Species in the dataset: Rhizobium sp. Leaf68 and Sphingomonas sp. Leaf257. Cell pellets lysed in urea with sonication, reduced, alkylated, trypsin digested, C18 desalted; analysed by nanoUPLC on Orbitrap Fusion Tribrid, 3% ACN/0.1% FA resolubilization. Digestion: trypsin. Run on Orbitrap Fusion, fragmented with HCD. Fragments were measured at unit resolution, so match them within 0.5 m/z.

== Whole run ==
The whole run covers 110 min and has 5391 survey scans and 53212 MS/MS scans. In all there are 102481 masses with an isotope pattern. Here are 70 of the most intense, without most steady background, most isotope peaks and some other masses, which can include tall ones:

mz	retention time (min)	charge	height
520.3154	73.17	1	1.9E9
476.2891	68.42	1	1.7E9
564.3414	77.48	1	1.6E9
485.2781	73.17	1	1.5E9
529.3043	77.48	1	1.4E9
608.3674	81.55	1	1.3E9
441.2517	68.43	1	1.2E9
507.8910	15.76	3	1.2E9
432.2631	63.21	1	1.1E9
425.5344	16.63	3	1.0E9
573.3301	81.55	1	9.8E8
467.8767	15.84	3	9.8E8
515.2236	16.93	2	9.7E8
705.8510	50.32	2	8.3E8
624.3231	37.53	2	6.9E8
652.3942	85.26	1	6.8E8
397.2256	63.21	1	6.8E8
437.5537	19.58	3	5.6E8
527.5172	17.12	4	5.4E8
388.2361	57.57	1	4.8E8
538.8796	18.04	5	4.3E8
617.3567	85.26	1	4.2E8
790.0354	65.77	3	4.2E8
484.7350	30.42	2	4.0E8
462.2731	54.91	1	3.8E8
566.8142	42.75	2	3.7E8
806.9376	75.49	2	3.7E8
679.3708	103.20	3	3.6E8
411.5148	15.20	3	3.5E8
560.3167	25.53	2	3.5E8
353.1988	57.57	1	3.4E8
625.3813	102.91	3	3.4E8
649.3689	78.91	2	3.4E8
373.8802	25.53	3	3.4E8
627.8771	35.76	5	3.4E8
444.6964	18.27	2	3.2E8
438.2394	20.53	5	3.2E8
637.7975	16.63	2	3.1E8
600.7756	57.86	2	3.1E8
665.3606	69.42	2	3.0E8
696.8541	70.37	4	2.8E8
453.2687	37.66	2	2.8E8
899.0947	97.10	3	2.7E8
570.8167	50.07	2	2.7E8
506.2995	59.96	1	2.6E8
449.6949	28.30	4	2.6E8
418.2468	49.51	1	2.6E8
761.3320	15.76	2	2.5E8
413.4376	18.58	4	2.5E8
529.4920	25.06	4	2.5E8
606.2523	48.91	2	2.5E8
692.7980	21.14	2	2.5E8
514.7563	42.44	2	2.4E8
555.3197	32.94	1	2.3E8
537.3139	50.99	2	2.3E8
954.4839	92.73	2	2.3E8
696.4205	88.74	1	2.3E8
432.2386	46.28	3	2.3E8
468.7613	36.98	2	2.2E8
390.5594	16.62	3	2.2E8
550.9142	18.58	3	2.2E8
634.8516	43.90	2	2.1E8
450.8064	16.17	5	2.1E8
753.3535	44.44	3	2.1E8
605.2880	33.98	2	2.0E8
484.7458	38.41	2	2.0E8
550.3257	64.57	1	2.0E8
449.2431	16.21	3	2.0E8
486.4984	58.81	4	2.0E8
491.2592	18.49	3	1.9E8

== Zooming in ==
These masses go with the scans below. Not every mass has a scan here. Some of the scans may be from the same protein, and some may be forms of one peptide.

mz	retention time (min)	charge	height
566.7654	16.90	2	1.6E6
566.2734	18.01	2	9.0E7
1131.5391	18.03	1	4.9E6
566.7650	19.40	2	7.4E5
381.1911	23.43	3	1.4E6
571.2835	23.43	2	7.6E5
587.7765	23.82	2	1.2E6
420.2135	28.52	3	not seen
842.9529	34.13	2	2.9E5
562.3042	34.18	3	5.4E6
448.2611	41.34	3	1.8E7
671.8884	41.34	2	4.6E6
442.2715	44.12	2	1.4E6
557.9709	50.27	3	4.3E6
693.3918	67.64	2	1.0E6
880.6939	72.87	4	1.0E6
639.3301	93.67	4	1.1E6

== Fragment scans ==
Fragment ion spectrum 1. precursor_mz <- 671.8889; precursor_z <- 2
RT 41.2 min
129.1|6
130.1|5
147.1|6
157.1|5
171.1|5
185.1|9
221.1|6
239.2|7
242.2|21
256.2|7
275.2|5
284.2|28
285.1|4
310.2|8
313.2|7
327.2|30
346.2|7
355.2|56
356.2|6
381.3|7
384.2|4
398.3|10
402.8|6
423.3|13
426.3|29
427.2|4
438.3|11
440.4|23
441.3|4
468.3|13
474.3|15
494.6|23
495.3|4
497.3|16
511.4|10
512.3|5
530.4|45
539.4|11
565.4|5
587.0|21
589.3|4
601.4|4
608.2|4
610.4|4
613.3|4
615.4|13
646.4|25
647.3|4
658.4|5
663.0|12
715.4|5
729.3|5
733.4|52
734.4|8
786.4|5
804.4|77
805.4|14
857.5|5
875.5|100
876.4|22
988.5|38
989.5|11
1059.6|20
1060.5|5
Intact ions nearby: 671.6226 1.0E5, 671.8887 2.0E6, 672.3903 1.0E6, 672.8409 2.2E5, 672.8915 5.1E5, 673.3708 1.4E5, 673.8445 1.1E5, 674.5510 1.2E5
Assigned peaks: 147.1 -> y1+ +K | 275.2 -> y3+ +GA | 346.2 -> y4+ +A | 474.3 -> y5+ +K | 589.3 -> y6+ +D | 646.4 -> y7+ +G | 733.4 -> y8+ +S | 804.4 -> y9+ +A | 402.8 -> y9++ | 875.5 -> y10+ +A | 438.3 -> y10++ | 988.5 -> y11+ +L | 1059.6 -> y12+ +A | 530.4 -> y12++ | 587.0 -> y13++ +I | 615.4 -> y14++ +G | 171.1 -> b2+ +LG | 284.2 -> b3+ +I | 355.2 -> b4+ +A | 468.3 -> b5+ +L | 539.4 -> b6+ +A | 610.4 -> b7+ +A | 129.1 -> y1-H2O+ | 715.4 -> y8-H2O+ | 786.4 -> y9-H2O+ | 857.5 -> y10-H2O+ | 256.2 -> a3+ | 327.2 -> a4+ | 440.4 -> a5+ | 511.4 -> a6+ | 663.0 -> precursor-H2O++ | 356.2 -> b4+ iso1 | 647.3 -> y7+ iso1 | 734.4 -> y8+ iso1 | 805.4 -> y9+ iso1 | 876.4 -> y10+ iso1 | 989.5 -> y11+ iso1 | 1060.5 -> y12+ iso1
Best candidate: LGIALAASGDKAGAK (prob. 0.99)
From: Tetratricopeptide repeat family protein (N4G62_09390, A0ABU5LQM0, Sphingomonas sanguinis)

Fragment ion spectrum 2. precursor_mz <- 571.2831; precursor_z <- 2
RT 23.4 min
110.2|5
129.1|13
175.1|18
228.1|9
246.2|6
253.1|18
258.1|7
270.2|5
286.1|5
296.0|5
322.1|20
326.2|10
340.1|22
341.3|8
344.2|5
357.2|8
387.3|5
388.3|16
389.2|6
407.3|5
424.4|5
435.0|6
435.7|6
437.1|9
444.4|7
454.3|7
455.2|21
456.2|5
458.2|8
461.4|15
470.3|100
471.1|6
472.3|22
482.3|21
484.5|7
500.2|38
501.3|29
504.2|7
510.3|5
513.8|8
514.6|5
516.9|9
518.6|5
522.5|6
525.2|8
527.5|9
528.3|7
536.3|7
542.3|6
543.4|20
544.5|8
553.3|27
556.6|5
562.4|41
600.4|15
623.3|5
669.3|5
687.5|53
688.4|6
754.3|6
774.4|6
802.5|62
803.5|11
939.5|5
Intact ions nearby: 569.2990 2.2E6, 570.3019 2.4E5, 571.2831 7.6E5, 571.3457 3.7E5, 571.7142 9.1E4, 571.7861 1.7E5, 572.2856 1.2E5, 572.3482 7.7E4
Assigned peaks: 246.2 -> y2+ +AR | 388.3 -> y4+ +AA | 501.3 -> y5+ +L | 600.4 -> y6+ +V | 687.5 -> y7+ +S | 344.2 -> y7++ | 802.5 -> y8+ +D | 939.5 -> y9+ +H | 470.3 -> y9++ | 340.1 -> b3+ +SDH | 455.2 -> b4+ +D | 542.3 -> b5+ +S | 754.3 -> b7+ +VL | 228.1 -> y2-H2O+ | 669.3 -> y7-H2O+ | 461.4 -> y9-H2O++ | 322.1 -> b3-H2O+ | 437.1 -> b4-H2O+ | 623.3 -> b6-H2O+ | 175.1 -> y1+ or a2+ | 562.4 -> precursor-H2O++ | 110.2 -> Imm-H | 389.2 -> y4+ iso1 | 456.2 -> b4+ iso1 | 688.4 -> y7+ iso1 | 803.5 -> y8+ iso1
Best candidate: SDHDSVLAAAR (prob. 0.99)
From: XdhC family protein (N4G62_02765, A0ABU5LLZ8, Sphingomonas sanguinis)

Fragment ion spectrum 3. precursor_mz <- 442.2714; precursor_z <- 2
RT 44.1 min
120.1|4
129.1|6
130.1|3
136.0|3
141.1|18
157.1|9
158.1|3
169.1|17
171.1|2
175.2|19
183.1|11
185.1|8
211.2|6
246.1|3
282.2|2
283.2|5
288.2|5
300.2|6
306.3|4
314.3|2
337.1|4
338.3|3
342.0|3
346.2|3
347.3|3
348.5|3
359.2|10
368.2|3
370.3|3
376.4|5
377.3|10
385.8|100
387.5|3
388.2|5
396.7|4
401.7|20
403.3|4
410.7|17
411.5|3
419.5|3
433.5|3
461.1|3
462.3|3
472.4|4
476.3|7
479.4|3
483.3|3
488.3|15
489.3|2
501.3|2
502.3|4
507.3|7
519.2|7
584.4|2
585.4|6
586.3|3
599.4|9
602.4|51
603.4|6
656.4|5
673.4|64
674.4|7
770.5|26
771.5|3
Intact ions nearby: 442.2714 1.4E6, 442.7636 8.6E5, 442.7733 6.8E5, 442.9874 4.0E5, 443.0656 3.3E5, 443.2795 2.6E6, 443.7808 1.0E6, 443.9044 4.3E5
Assigned peaks: 175.2 -> y1+ +R | 288.2 -> y2+ +I | 488.3 -> y4+ +SL | 602.4 -> y5+ +N | 673.4 -> y6+ +A | 770.5 -> y7+ +P | 385.8 -> y7++ | 211.2 -> b2+ +LP | 282.2 -> b3+ +A | 483.3 -> b5+ +NS | 157.1 -> y1-H2O+ | 584.4 -> y5-H2O+ | 585.4 -> y5-NH3+ | 656.4 -> y6-NH3+ | 183.1 -> a2+ | 489.3 -> y4+ iso1 | 586.3 -> y5-NH3+ iso1 | 603.4 -> y5+ iso1 | 674.4 -> y6+ iso1 | 771.5 -> y7+ iso1
Best candidate: LPANSLIR (prob. 0.99)
From: Uncharacterized protein (HKX05_06205, A0A7Y7URF2, Sphingomonas sanguinis)

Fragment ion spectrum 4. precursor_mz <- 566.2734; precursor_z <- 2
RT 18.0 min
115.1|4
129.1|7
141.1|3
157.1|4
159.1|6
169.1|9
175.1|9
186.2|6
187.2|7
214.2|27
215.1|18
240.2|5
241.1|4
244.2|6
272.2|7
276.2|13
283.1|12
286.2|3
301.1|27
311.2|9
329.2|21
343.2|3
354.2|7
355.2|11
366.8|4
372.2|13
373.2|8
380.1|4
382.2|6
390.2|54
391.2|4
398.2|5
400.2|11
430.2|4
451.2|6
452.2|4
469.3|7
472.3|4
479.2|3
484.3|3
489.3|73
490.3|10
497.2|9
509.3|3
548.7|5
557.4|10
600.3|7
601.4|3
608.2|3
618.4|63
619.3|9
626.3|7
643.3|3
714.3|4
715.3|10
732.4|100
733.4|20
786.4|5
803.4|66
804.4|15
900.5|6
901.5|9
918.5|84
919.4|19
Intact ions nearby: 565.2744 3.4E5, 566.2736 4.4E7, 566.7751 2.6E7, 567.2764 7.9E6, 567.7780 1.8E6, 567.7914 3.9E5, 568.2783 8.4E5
Assigned peaks: 175.1 -> y1+ +R | 276.2 -> y2+ +T | 390.2 -> y3+ +N | 489.3 -> y4+ +V | 618.4 -> y5+ +E | 732.4 -> y6+ +N | 366.8 -> y6++ | 803.4 -> y7+ +A | 918.5 -> y8+ +D | 509.3 -> y9++ +V | 115.1 -> b2+ +GG | 214.2 -> b3+ +V | 329.2 -> b4+ +D | 400.2 -> b5+ +A | 643.3 -> b7+ +NE | 157.1 -> y1-H2O+ | 472.3 -> y4-NH3+ | 600.3 -> y5-H2O+ | 715.3 -> y6-NH3+ | 786.4 -> y7-NH3+ | 900.5 -> y8-H2O+ | 901.5 -> y8-NH3+ | 311.2 -> b4-H2O+ | 382.2 -> b5-H2O+ | 497.2 -> b6-NH3+ | 626.3 -> b7-NH3+ | 186.2 -> a3+ | 301.1 -> a4+ | 372.2 -> y3-H2O+ or a5+ | 557.4 -> precursor-H2O++ | 391.2 -> y3+ iso1 | 490.3 -> y4+ iso1 | 619.3 -> y5+ iso1 | 733.4 -> y6+ iso1 | 804.4 -> y7+ iso1 | 919.4 -> y8+ iso1
Best candidate: GGVDANEVNTR (prob. 0.99)
From: Tetratricopeptide repeat family protein (N4G62_09390, A0ABU5LQM0, Sphingomonas sanguinis)

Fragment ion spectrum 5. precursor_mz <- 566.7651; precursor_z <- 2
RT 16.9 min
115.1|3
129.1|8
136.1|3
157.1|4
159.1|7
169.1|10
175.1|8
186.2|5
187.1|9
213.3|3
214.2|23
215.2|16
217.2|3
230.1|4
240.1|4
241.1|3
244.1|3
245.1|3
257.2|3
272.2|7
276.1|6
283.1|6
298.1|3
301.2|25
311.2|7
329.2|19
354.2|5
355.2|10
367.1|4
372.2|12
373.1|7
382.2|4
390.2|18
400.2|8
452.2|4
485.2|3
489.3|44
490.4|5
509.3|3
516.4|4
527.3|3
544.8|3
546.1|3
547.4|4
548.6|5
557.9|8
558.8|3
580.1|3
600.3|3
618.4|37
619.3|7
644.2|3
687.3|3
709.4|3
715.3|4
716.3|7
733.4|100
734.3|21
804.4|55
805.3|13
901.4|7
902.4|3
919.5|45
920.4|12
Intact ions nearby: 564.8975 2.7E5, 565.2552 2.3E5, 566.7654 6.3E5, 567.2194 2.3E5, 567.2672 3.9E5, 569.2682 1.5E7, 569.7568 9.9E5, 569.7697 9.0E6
Compared with scan 4, this peptide measures about 0.98 Da heavier. Recurring here: scan 4's b3+, b4+, b5+, y1+, y2+, y3+, y4+ and y5+.
Assigned peaks: 175.1 -> y1+ +R | 276.1 -> y2+ +T | 390.2 -> y3+ +N | 489.3 -> y4+ +V | 618.4 -> y5+ +E | 733.4 -> y6+ +N[Deamidated] | 804.4 -> y7+ +A | 919.5 -> y8+ +D | 115.1 -> b2+ +GG | 214.2 -> b3+ +V | 329.2 -> b4+ +D | 400.2 -> b5+ +A | 644.2 -> b7+ +N[Deamidated]E | 157.1 -> y1-H2O+ | 600.3 -> y5-H2O+ | 716.3 -> y6-NH3+ | 901.4 -> y8-H2O+ | 311.2 -> b4-H2O+ | 382.2 -> b5-H2O+ | 186.2 -> a3+ | 301.2 -> a4+ | 372.2 -> y3-H2O+ or a5+ | 490.4 -> y4+ iso1 | 619.3 -> y5+ iso1 | 734.3 -> y6+ iso1 | 805.3 -> y7+ iso1 | 920.4 -> y8+ iso1
Best candidate: GGVDAN[Deamidated]EVNTR (prob. 0.99)
From: Tetratricopeptide repeat family protein (N4G62_09390, A0ABU5LQM0, Sphingomonas sanguinis)

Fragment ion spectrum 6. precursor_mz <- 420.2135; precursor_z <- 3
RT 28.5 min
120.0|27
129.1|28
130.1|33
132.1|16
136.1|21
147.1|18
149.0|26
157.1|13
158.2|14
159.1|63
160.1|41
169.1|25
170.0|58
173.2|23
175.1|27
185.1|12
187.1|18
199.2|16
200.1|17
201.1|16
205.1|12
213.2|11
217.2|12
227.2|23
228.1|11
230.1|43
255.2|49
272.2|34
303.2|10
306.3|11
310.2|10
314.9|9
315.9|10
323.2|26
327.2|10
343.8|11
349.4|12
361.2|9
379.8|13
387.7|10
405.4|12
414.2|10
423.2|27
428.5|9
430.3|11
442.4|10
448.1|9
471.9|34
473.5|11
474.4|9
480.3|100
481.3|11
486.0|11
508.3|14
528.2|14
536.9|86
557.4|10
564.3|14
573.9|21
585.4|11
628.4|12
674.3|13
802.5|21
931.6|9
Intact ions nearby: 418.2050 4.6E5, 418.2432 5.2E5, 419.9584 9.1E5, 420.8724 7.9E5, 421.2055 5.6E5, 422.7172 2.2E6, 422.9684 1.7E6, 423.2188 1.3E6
Assigned peaks: nothing assigned
Best candidate: unassigned

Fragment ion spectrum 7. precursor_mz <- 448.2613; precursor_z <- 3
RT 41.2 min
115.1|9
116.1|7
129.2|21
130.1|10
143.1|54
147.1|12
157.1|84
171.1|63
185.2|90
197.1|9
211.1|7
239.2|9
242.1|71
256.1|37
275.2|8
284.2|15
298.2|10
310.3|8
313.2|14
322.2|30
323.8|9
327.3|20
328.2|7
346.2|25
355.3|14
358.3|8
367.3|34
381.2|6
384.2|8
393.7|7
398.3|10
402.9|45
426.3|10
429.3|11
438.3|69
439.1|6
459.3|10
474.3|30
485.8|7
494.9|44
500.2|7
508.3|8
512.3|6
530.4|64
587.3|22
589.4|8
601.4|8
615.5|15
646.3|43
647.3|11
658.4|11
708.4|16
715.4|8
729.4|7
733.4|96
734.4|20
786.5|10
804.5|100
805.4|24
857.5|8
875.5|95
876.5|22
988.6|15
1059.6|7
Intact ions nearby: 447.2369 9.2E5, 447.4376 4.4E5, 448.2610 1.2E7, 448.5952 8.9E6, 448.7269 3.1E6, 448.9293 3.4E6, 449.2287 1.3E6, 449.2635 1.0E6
The same neutral mass as scan 1, in a different charge state and at about the same time. Shared peaks include that scan's y9++, y10+, y10++, y11+, y12+, y12++, y13++ and y14++.
Assigned peaks: 147.1 -> y1+ +K | 275.2 -> y3+ +GA | 346.2 -> y4+ +A | 474.3 -> y5+ +K | 589.4 -> y6+ +D | 646.3 -> y7+ +G | 323.8 -> y7++ | 733.4 -> y8+ +S | 367.3 -> y8++ | 804.5 -> y9+ +A | 402.9 -> y9++ | 875.5 -> y10+ +A | 438.3 -> y10++ | 988.6 -> y11+ +L | 494.9 -> y11++ | 1059.6 -> y12+ +A | 530.4 -> y12++ | 587.3 -> y13++ +I | 615.5 -> y14++ +G | 171.1 -> b2+ +LG | 284.2 -> b3+ +I | 355.3 -> b4+ +A | 129.2 -> y1-H2O+ | 715.4 -> y8-H2O+ | 358.3 -> y8-H2O++ | 393.7 -> y9-H2O++ | 857.5 -> y10-H2O+ | 429.3 -> y10-H2O++ | 485.8 -> y11-H2O++ | 426.3 -> b10-H2O++ | 143.1 -> a2+ | 256.1 -> a3+ | 327.3 -> a4+ | 647.3 -> y7+ iso1 | 734.4 -> y8+ iso1 | 805.4 -> y9+ iso1 | 876.5 -> y10+ iso1
Best candidate: LGIALAASGDKAGAK (prob. 0.99)
From: Tetratricopeptide repeat family protein (N4G62_09390, A0ABU5LQM0, Sphingomonas sanguinis)

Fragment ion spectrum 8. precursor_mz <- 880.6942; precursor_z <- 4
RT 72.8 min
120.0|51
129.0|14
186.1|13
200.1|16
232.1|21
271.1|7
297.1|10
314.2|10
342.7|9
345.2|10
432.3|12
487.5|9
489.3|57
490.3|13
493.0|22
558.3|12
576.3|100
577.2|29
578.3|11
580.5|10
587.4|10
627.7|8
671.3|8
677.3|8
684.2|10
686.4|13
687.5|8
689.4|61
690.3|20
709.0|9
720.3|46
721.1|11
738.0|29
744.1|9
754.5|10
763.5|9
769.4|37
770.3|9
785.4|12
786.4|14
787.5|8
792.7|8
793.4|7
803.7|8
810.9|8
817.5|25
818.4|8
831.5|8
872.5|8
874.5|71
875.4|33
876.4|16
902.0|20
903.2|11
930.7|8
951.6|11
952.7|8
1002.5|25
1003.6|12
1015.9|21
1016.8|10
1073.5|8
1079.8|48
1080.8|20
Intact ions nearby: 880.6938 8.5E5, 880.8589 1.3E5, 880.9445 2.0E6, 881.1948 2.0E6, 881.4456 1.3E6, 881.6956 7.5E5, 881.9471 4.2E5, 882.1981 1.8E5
Assigned peaks: nothing assigned
Best candidate: unknown

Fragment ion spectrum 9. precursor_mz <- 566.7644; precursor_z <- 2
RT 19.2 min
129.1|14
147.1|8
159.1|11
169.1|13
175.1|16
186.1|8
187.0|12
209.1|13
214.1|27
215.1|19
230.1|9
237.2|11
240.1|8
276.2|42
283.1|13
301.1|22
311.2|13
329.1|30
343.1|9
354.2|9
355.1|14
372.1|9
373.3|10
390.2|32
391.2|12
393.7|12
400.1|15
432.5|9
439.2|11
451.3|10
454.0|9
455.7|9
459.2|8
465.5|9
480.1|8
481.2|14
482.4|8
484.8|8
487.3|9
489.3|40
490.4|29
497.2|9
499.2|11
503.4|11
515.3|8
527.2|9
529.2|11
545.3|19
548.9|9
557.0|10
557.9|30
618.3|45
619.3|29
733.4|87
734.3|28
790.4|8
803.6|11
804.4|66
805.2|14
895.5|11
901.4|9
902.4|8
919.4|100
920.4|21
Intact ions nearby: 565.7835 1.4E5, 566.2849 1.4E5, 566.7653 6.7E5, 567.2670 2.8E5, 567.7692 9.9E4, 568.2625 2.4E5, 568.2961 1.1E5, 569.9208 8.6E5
The same precursor as scan 5, but 2 min later. Shared peaks include that scan's y1+, y2+, y3+, y4+, y5+, y6+, y7+ and y8+.
Assigned peaks: 175.1 -> y1+ +R | 276.2 -> y2+ +T | 390.2 -> y3+ +N | 489.3 -> y4+ +V | 618.3 -> y5+ +E | 733.4 -> y6+ +N[Deamidated] | 804.4 -> y7+ +A | 919.4 -> y8+ +D | 214.1 -> b3+ +GGV | 329.1 -> b4+ +D | 515.3 -> b6+ +AN[Deamidated] | 901.4 -> y8-H2O+ | 311.2 -> b4-H2O+ | 497.2 -> b6-H2O+ | 186.1 -> a3+ | 557.9 -> precursor-H2O++ | 391.2 -> y3+ iso1 | 734.3 -> y6+ iso1 | 805.2 -> y7+ iso1 | 920.4 -> y8+ iso1
Best candidate: GGVDAN[Deamidated]EVNTR (prob. 0.85) / GGVDANEVN[Deamidated]TR (prob. 0.10)
The peaks do not settle the modification site.
From: Tetratricopeptide repeat family protein (N4G62_09390, A0ABU5LQM0, Sphingomonas sanguinis)

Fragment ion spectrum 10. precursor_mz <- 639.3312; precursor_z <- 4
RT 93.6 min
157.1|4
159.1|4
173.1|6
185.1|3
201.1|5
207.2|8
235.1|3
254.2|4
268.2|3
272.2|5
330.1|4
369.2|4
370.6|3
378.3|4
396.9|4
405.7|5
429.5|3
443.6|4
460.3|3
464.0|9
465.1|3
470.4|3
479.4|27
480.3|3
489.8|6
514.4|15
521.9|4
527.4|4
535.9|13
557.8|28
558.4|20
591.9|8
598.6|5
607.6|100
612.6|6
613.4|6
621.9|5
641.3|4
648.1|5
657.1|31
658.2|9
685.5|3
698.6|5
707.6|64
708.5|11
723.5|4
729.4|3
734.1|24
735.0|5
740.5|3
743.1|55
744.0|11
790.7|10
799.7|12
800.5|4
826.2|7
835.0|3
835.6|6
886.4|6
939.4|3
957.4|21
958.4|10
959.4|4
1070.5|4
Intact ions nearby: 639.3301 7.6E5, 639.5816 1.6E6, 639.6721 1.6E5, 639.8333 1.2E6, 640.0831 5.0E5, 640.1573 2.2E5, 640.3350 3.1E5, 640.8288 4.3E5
Assigned peaks: 272.2 -> y2+ +PR | 740.5 -> y7+ | 464.0 -> y8++ +W | 514.4 -> y9++ +T | 557.8 -> y10++ +S | 607.6 -> y11++ +V | 657.1 -> y12++ +V | 707.6 -> y13++ +T | 743.1 -> y14++ +A | 799.7 -> y15++ +I | 835.0 -> y16++ +A | 886.4 -> b7+ | 957.4 -> b8+ +A | 479.4 -> b8++ | 1070.5 -> b9+ +I | 535.9 -> b9++ | 621.9 -> b11++ +AT | 157.1 -> y1-H2O+ | 734.1 -> y14-H2O++ | 790.7 -> y15-H2O++ | 641.3 -> b5-NH3+ | 939.4 -> b8-H2O+ | 159.1 -> Imm-W | 958.4 -> b8+ iso1
Best candidate: EWRGEPMAIATVVSTWGSAPRPR (prob. 0.99)
From: XdhC family protein (N4G62_02765, A0ABU5LLZ8, Sphingomonas sanguinis)

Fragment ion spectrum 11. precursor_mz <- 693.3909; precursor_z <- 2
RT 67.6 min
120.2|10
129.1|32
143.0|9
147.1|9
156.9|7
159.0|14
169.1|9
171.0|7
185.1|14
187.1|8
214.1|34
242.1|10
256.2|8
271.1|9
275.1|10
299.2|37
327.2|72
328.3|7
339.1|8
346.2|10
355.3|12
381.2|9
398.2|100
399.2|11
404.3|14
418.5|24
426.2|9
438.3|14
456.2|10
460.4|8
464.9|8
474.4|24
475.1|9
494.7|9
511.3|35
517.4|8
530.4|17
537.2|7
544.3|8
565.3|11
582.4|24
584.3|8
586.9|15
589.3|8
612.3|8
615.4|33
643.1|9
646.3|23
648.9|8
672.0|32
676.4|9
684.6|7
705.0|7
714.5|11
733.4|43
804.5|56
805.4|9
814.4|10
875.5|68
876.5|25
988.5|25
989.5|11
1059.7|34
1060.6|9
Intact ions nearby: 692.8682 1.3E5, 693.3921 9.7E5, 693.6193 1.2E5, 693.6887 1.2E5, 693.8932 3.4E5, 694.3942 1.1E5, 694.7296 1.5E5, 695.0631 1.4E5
Compared with scan 1, this peptide measures about 43.00 Da heavier. Shared peaks include that scan's y9+, y10+, y10++, y11+, y12+, y12++, y13++ and y14++. Shifted by that mass: that scan's b2+ to 214.1, b3+ to 327.2, b4+ to 398.2, b5+ to 511.3, b6+ to 582.4.
Assigned peaks: 147.1 -> y1+ +K | 275.1 -> y3+ +GA | 346.2 -> y4+ +A | 474.4 -> y5+ +K | 589.3 -> y6+ +D | 646.3 -> y7+ +G | 733.4 -> y8+ +S | 804.5 -> y9+ +A | 875.5 -> y10+ +A | 438.3 -> y10++ | 988.5 -> y11+ +L | 494.7 -> y11++ | 1059.7 -> y12+ +A | 530.4 -> y12++ | 586.9 -> y13++ +I | 615.4 -> y14++ +G | 214.1 -> b2+ +[Carbamyl]-LG | 327.2 -> b3+ +I | 398.2 -> b4+ +A | 511.3 -> b5+ +L | 582.4 -> b6+ +A | 129.1 -> a1+ | 299.2 -> a3+ | 684.6 -> precursor-H2O++ | 399.2 -> b4+ iso1 | 805.4 -> y9+ iso1 | 876.5 -> y10+ iso1 | 989.5 -> y11+ iso1 | 1060.6 -> y12+ iso1
Best candidate: [Carbamyl]-LGIALAASGDKAGAK (prob. 0.85) / anything else (prob. 0.15)
From: Tetratricopeptide repeat family protein (N4G62_09390, A0ABU5LQM0, Sphingomonas sanguinis)

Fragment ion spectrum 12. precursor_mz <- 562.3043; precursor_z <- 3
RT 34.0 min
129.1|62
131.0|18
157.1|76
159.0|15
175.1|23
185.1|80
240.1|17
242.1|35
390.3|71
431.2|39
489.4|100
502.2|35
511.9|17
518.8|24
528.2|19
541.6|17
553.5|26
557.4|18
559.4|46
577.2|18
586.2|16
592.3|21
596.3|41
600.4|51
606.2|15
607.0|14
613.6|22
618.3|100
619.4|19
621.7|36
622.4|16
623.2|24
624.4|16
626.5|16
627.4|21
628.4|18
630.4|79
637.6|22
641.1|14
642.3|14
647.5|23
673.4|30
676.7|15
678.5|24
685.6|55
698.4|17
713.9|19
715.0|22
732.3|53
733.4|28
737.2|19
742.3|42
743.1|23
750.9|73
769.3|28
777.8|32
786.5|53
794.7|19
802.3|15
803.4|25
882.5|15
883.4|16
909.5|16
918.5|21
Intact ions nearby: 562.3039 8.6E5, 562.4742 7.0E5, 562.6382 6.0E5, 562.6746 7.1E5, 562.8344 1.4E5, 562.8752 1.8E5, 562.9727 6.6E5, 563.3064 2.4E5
Compared with scan 4, the neutral mass is about 553.36 Da heavier. The peaks in common include that scan's y1+, y3+, y4+, y5+, y6+, y7+ and y8+. Moved by the same mass: that scan's b4+ to 882.5 (b9+ here).
Assigned peaks: 175.1 -> y1+ +R | 390.3 -> y3+ +NT | 489.4 -> y4+ +V | 618.3 -> y5+ +E | 732.3 -> y6+ +N | 803.4 -> y7+ +A | 918.5 -> y8+ +D | 630.4 -> y12++ | 750.9 -> y14++ +LQ | 786.5 -> y15++ +A | 185.1 -> b2+ +LA | 882.5 -> b9+ | 157.1 -> y1-H2O+ or a2+ | 619.4 -> y5+ iso1 | 733.4 -> y6+ iso1
Best candidate: LALQKGGVDANEVNTR (prob. 0.99)
From: Tetratricopeptide repeat family protein (N4G62_09390, A0ABU5LQM0, Sphingomonas sanguinis)

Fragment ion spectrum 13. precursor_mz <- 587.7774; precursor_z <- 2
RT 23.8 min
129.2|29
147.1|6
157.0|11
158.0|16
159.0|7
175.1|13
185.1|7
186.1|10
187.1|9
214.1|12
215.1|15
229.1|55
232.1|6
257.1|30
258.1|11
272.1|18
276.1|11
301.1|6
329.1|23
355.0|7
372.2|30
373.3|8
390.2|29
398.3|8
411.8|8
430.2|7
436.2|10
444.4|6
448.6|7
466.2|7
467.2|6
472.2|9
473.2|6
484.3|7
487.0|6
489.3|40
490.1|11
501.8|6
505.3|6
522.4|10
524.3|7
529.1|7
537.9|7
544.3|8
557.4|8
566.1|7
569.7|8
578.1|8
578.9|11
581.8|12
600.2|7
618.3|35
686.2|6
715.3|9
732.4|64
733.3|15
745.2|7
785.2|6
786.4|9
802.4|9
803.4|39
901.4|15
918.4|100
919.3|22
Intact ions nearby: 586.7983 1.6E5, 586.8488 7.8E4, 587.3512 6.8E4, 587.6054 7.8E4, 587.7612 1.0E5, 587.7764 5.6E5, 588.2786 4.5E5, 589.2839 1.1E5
Relative to scan 4, the neutral mass is about 43.01 Da heavier. The peaks in common include that scan's y1+, y2+, y3+, y4+, y5+, y6+, y7+ and y8+. Moved by the same mass: scan 4's b2+ to 158.0, b3+ to 257.1, b4+ to 372.2, b7+ to 686.2.
Assigned peaks: 175.1 -> y1+ +R | 276.1 -> y2+ +T | 390.2 -> y3+ +N | 489.3 -> y4+ +V | 618.3 -> y5+ +E | 732.4 -> y6+ +N | 803.4 -> y7+ +A | 918.4 -> y8+ +D | 537.9 -> y10++ +GV | 158.0 -> b2+ +[Carbamyl]-GG | 257.1 -> b3+ +V | 372.2 -> b4+ +D | 686.2 -> b7+ +ANE | 157.0 -> y1-H2O+ | 472.2 -> y4-NH3+ | 600.2 -> y5-H2O+ | 901.4 -> y8-NH3+ | 229.1 -> a3+ | 578.9 -> precursor-H2O++ | 373.3 -> b4+ iso1 | 490.1 -> y4+ iso1 | 733.3 -> y6+ iso1 | 919.3 -> y8+ iso1
Best candidate: [Carbamyl]-GGVDANEVNTR (prob. 0.90)
From: Tetratricopeptide repeat family protein (N4G62_09390, A0ABU5LQM0, Sphingomonas sanguinis)

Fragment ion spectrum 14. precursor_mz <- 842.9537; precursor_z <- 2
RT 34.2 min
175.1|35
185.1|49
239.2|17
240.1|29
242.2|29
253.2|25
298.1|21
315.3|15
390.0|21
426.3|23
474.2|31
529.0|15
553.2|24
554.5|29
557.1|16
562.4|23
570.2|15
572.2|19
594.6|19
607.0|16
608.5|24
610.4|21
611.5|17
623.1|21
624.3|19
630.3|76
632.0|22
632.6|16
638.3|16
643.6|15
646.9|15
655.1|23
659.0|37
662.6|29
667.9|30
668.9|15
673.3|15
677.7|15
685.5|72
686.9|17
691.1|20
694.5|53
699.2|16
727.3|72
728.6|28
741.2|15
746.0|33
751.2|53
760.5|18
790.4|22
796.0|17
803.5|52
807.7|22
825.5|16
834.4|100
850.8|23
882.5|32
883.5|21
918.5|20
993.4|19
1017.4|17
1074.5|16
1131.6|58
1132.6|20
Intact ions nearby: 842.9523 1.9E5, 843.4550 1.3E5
The same neutral mass as scan 12, at another charge and at about the same time. The peaks in common include that scan's b2+, b9+, y1+, y3+, y7+, y8+, y12++ and y14++.
Assigned peaks: 175.1 -> y1+ +R | 390.0 -> y3+ +NT | 803.5 -> y7+ | 918.5 -> y8+ +D | 1017.4 -> y9+ +V | 1074.5 -> y10+ +G | 1131.6 -> y11+ +G | 630.3 -> y12++ +K | 694.5 -> y13++ +Q | 751.2 -> y14++ +L | 185.1 -> b2+ +LA | 298.1 -> b3+ +L | 426.3 -> b4+ +Q | 554.5 -> b5+ +K | 882.5 -> b9+ | 834.4 -> precursor-H2O++ | 883.5 -> b9+ iso1 | 1132.6 -> y11+ iso1
Best candidate: LALQKGGVDANEVNTR (prob. 0.99)
From: Tetratricopeptide repeat family protein (N4G62_09390, A0ABU5LQM0, Sphingomonas sanguinis)

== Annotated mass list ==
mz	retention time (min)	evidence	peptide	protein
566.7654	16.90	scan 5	GGVDAN[Deamidated]EVNTR	Tetratricopeptide repeat family protein (A0ABU5LQM0)
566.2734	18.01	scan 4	GGVDANEVNTR	Tetratricopeptide repeat family protein (A0ABU5LQM0)
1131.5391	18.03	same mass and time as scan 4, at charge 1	GGVDANEVNTR	Tetratricopeptide repeat family protein (A0ABU5LQM0)
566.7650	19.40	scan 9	GGVDAN[Deamidated]EVNTR (site uncertain)	Tetratricopeptide repeat family protein (A0ABU5LQM0)
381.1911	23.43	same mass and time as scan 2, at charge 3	SDHDSVLAAAR	XdhC family protein (A0ABU5LLZ8)
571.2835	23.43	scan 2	SDHDSVLAAAR	XdhC family protein (A0ABU5LLZ8)
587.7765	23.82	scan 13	[Carbamyl]-GGVDANEVNTR	Tetratricopeptide repeat family protein (A0ABU5LQM0)
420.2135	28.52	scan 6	unknown	-
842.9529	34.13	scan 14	LALQKGGVDANEVNTR	Tetratricopeptide repeat family protein (A0ABU5LQM0)
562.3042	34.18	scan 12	LALQKGGVDANEVNTR	Tetratricopeptide repeat family protein (A0ABU5LQM0)
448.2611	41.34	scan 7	LGIALAASGDKAGAK	Tetratricopeptide repeat family protein (A0ABU5LQM0)
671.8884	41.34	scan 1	LGIALAASGDKAGAK	Tetratricopeptide repeat family protein (A0ABU5LQM0)
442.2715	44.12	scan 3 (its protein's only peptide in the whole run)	LPANSLIR	Uncharacterized protein (A0A7Y7URF2) (rests on one peptide)
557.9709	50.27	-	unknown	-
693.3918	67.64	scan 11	[Carbamyl]-LGIALAASGDKAGAK	Tetratricopeptide repeat family protein (A0ABU5LQM0)
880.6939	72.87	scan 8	unknown	-
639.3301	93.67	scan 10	EWRGEPMAIATVVSTWGSAPRPR	XdhC family protein (A0ABU5LLZ8)

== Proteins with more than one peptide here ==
- Scans 1, 4, 5, 7, 9, 11, 12, 13 and 14: 3 peptides of Tetratricopeptide repeat family protein (N4G62_09390, A0ABU5LQM0, Sphingomonas sanguinis). These scans cover residues 373-403 of its 429 residues.
- Scans 2 and 10: 2 peptides of XdhC family protein (N4G62_02765, A0ABU5LLZ8, Sphingomonas sanguinis). These scans cover residues 2-35 of its 307 residues.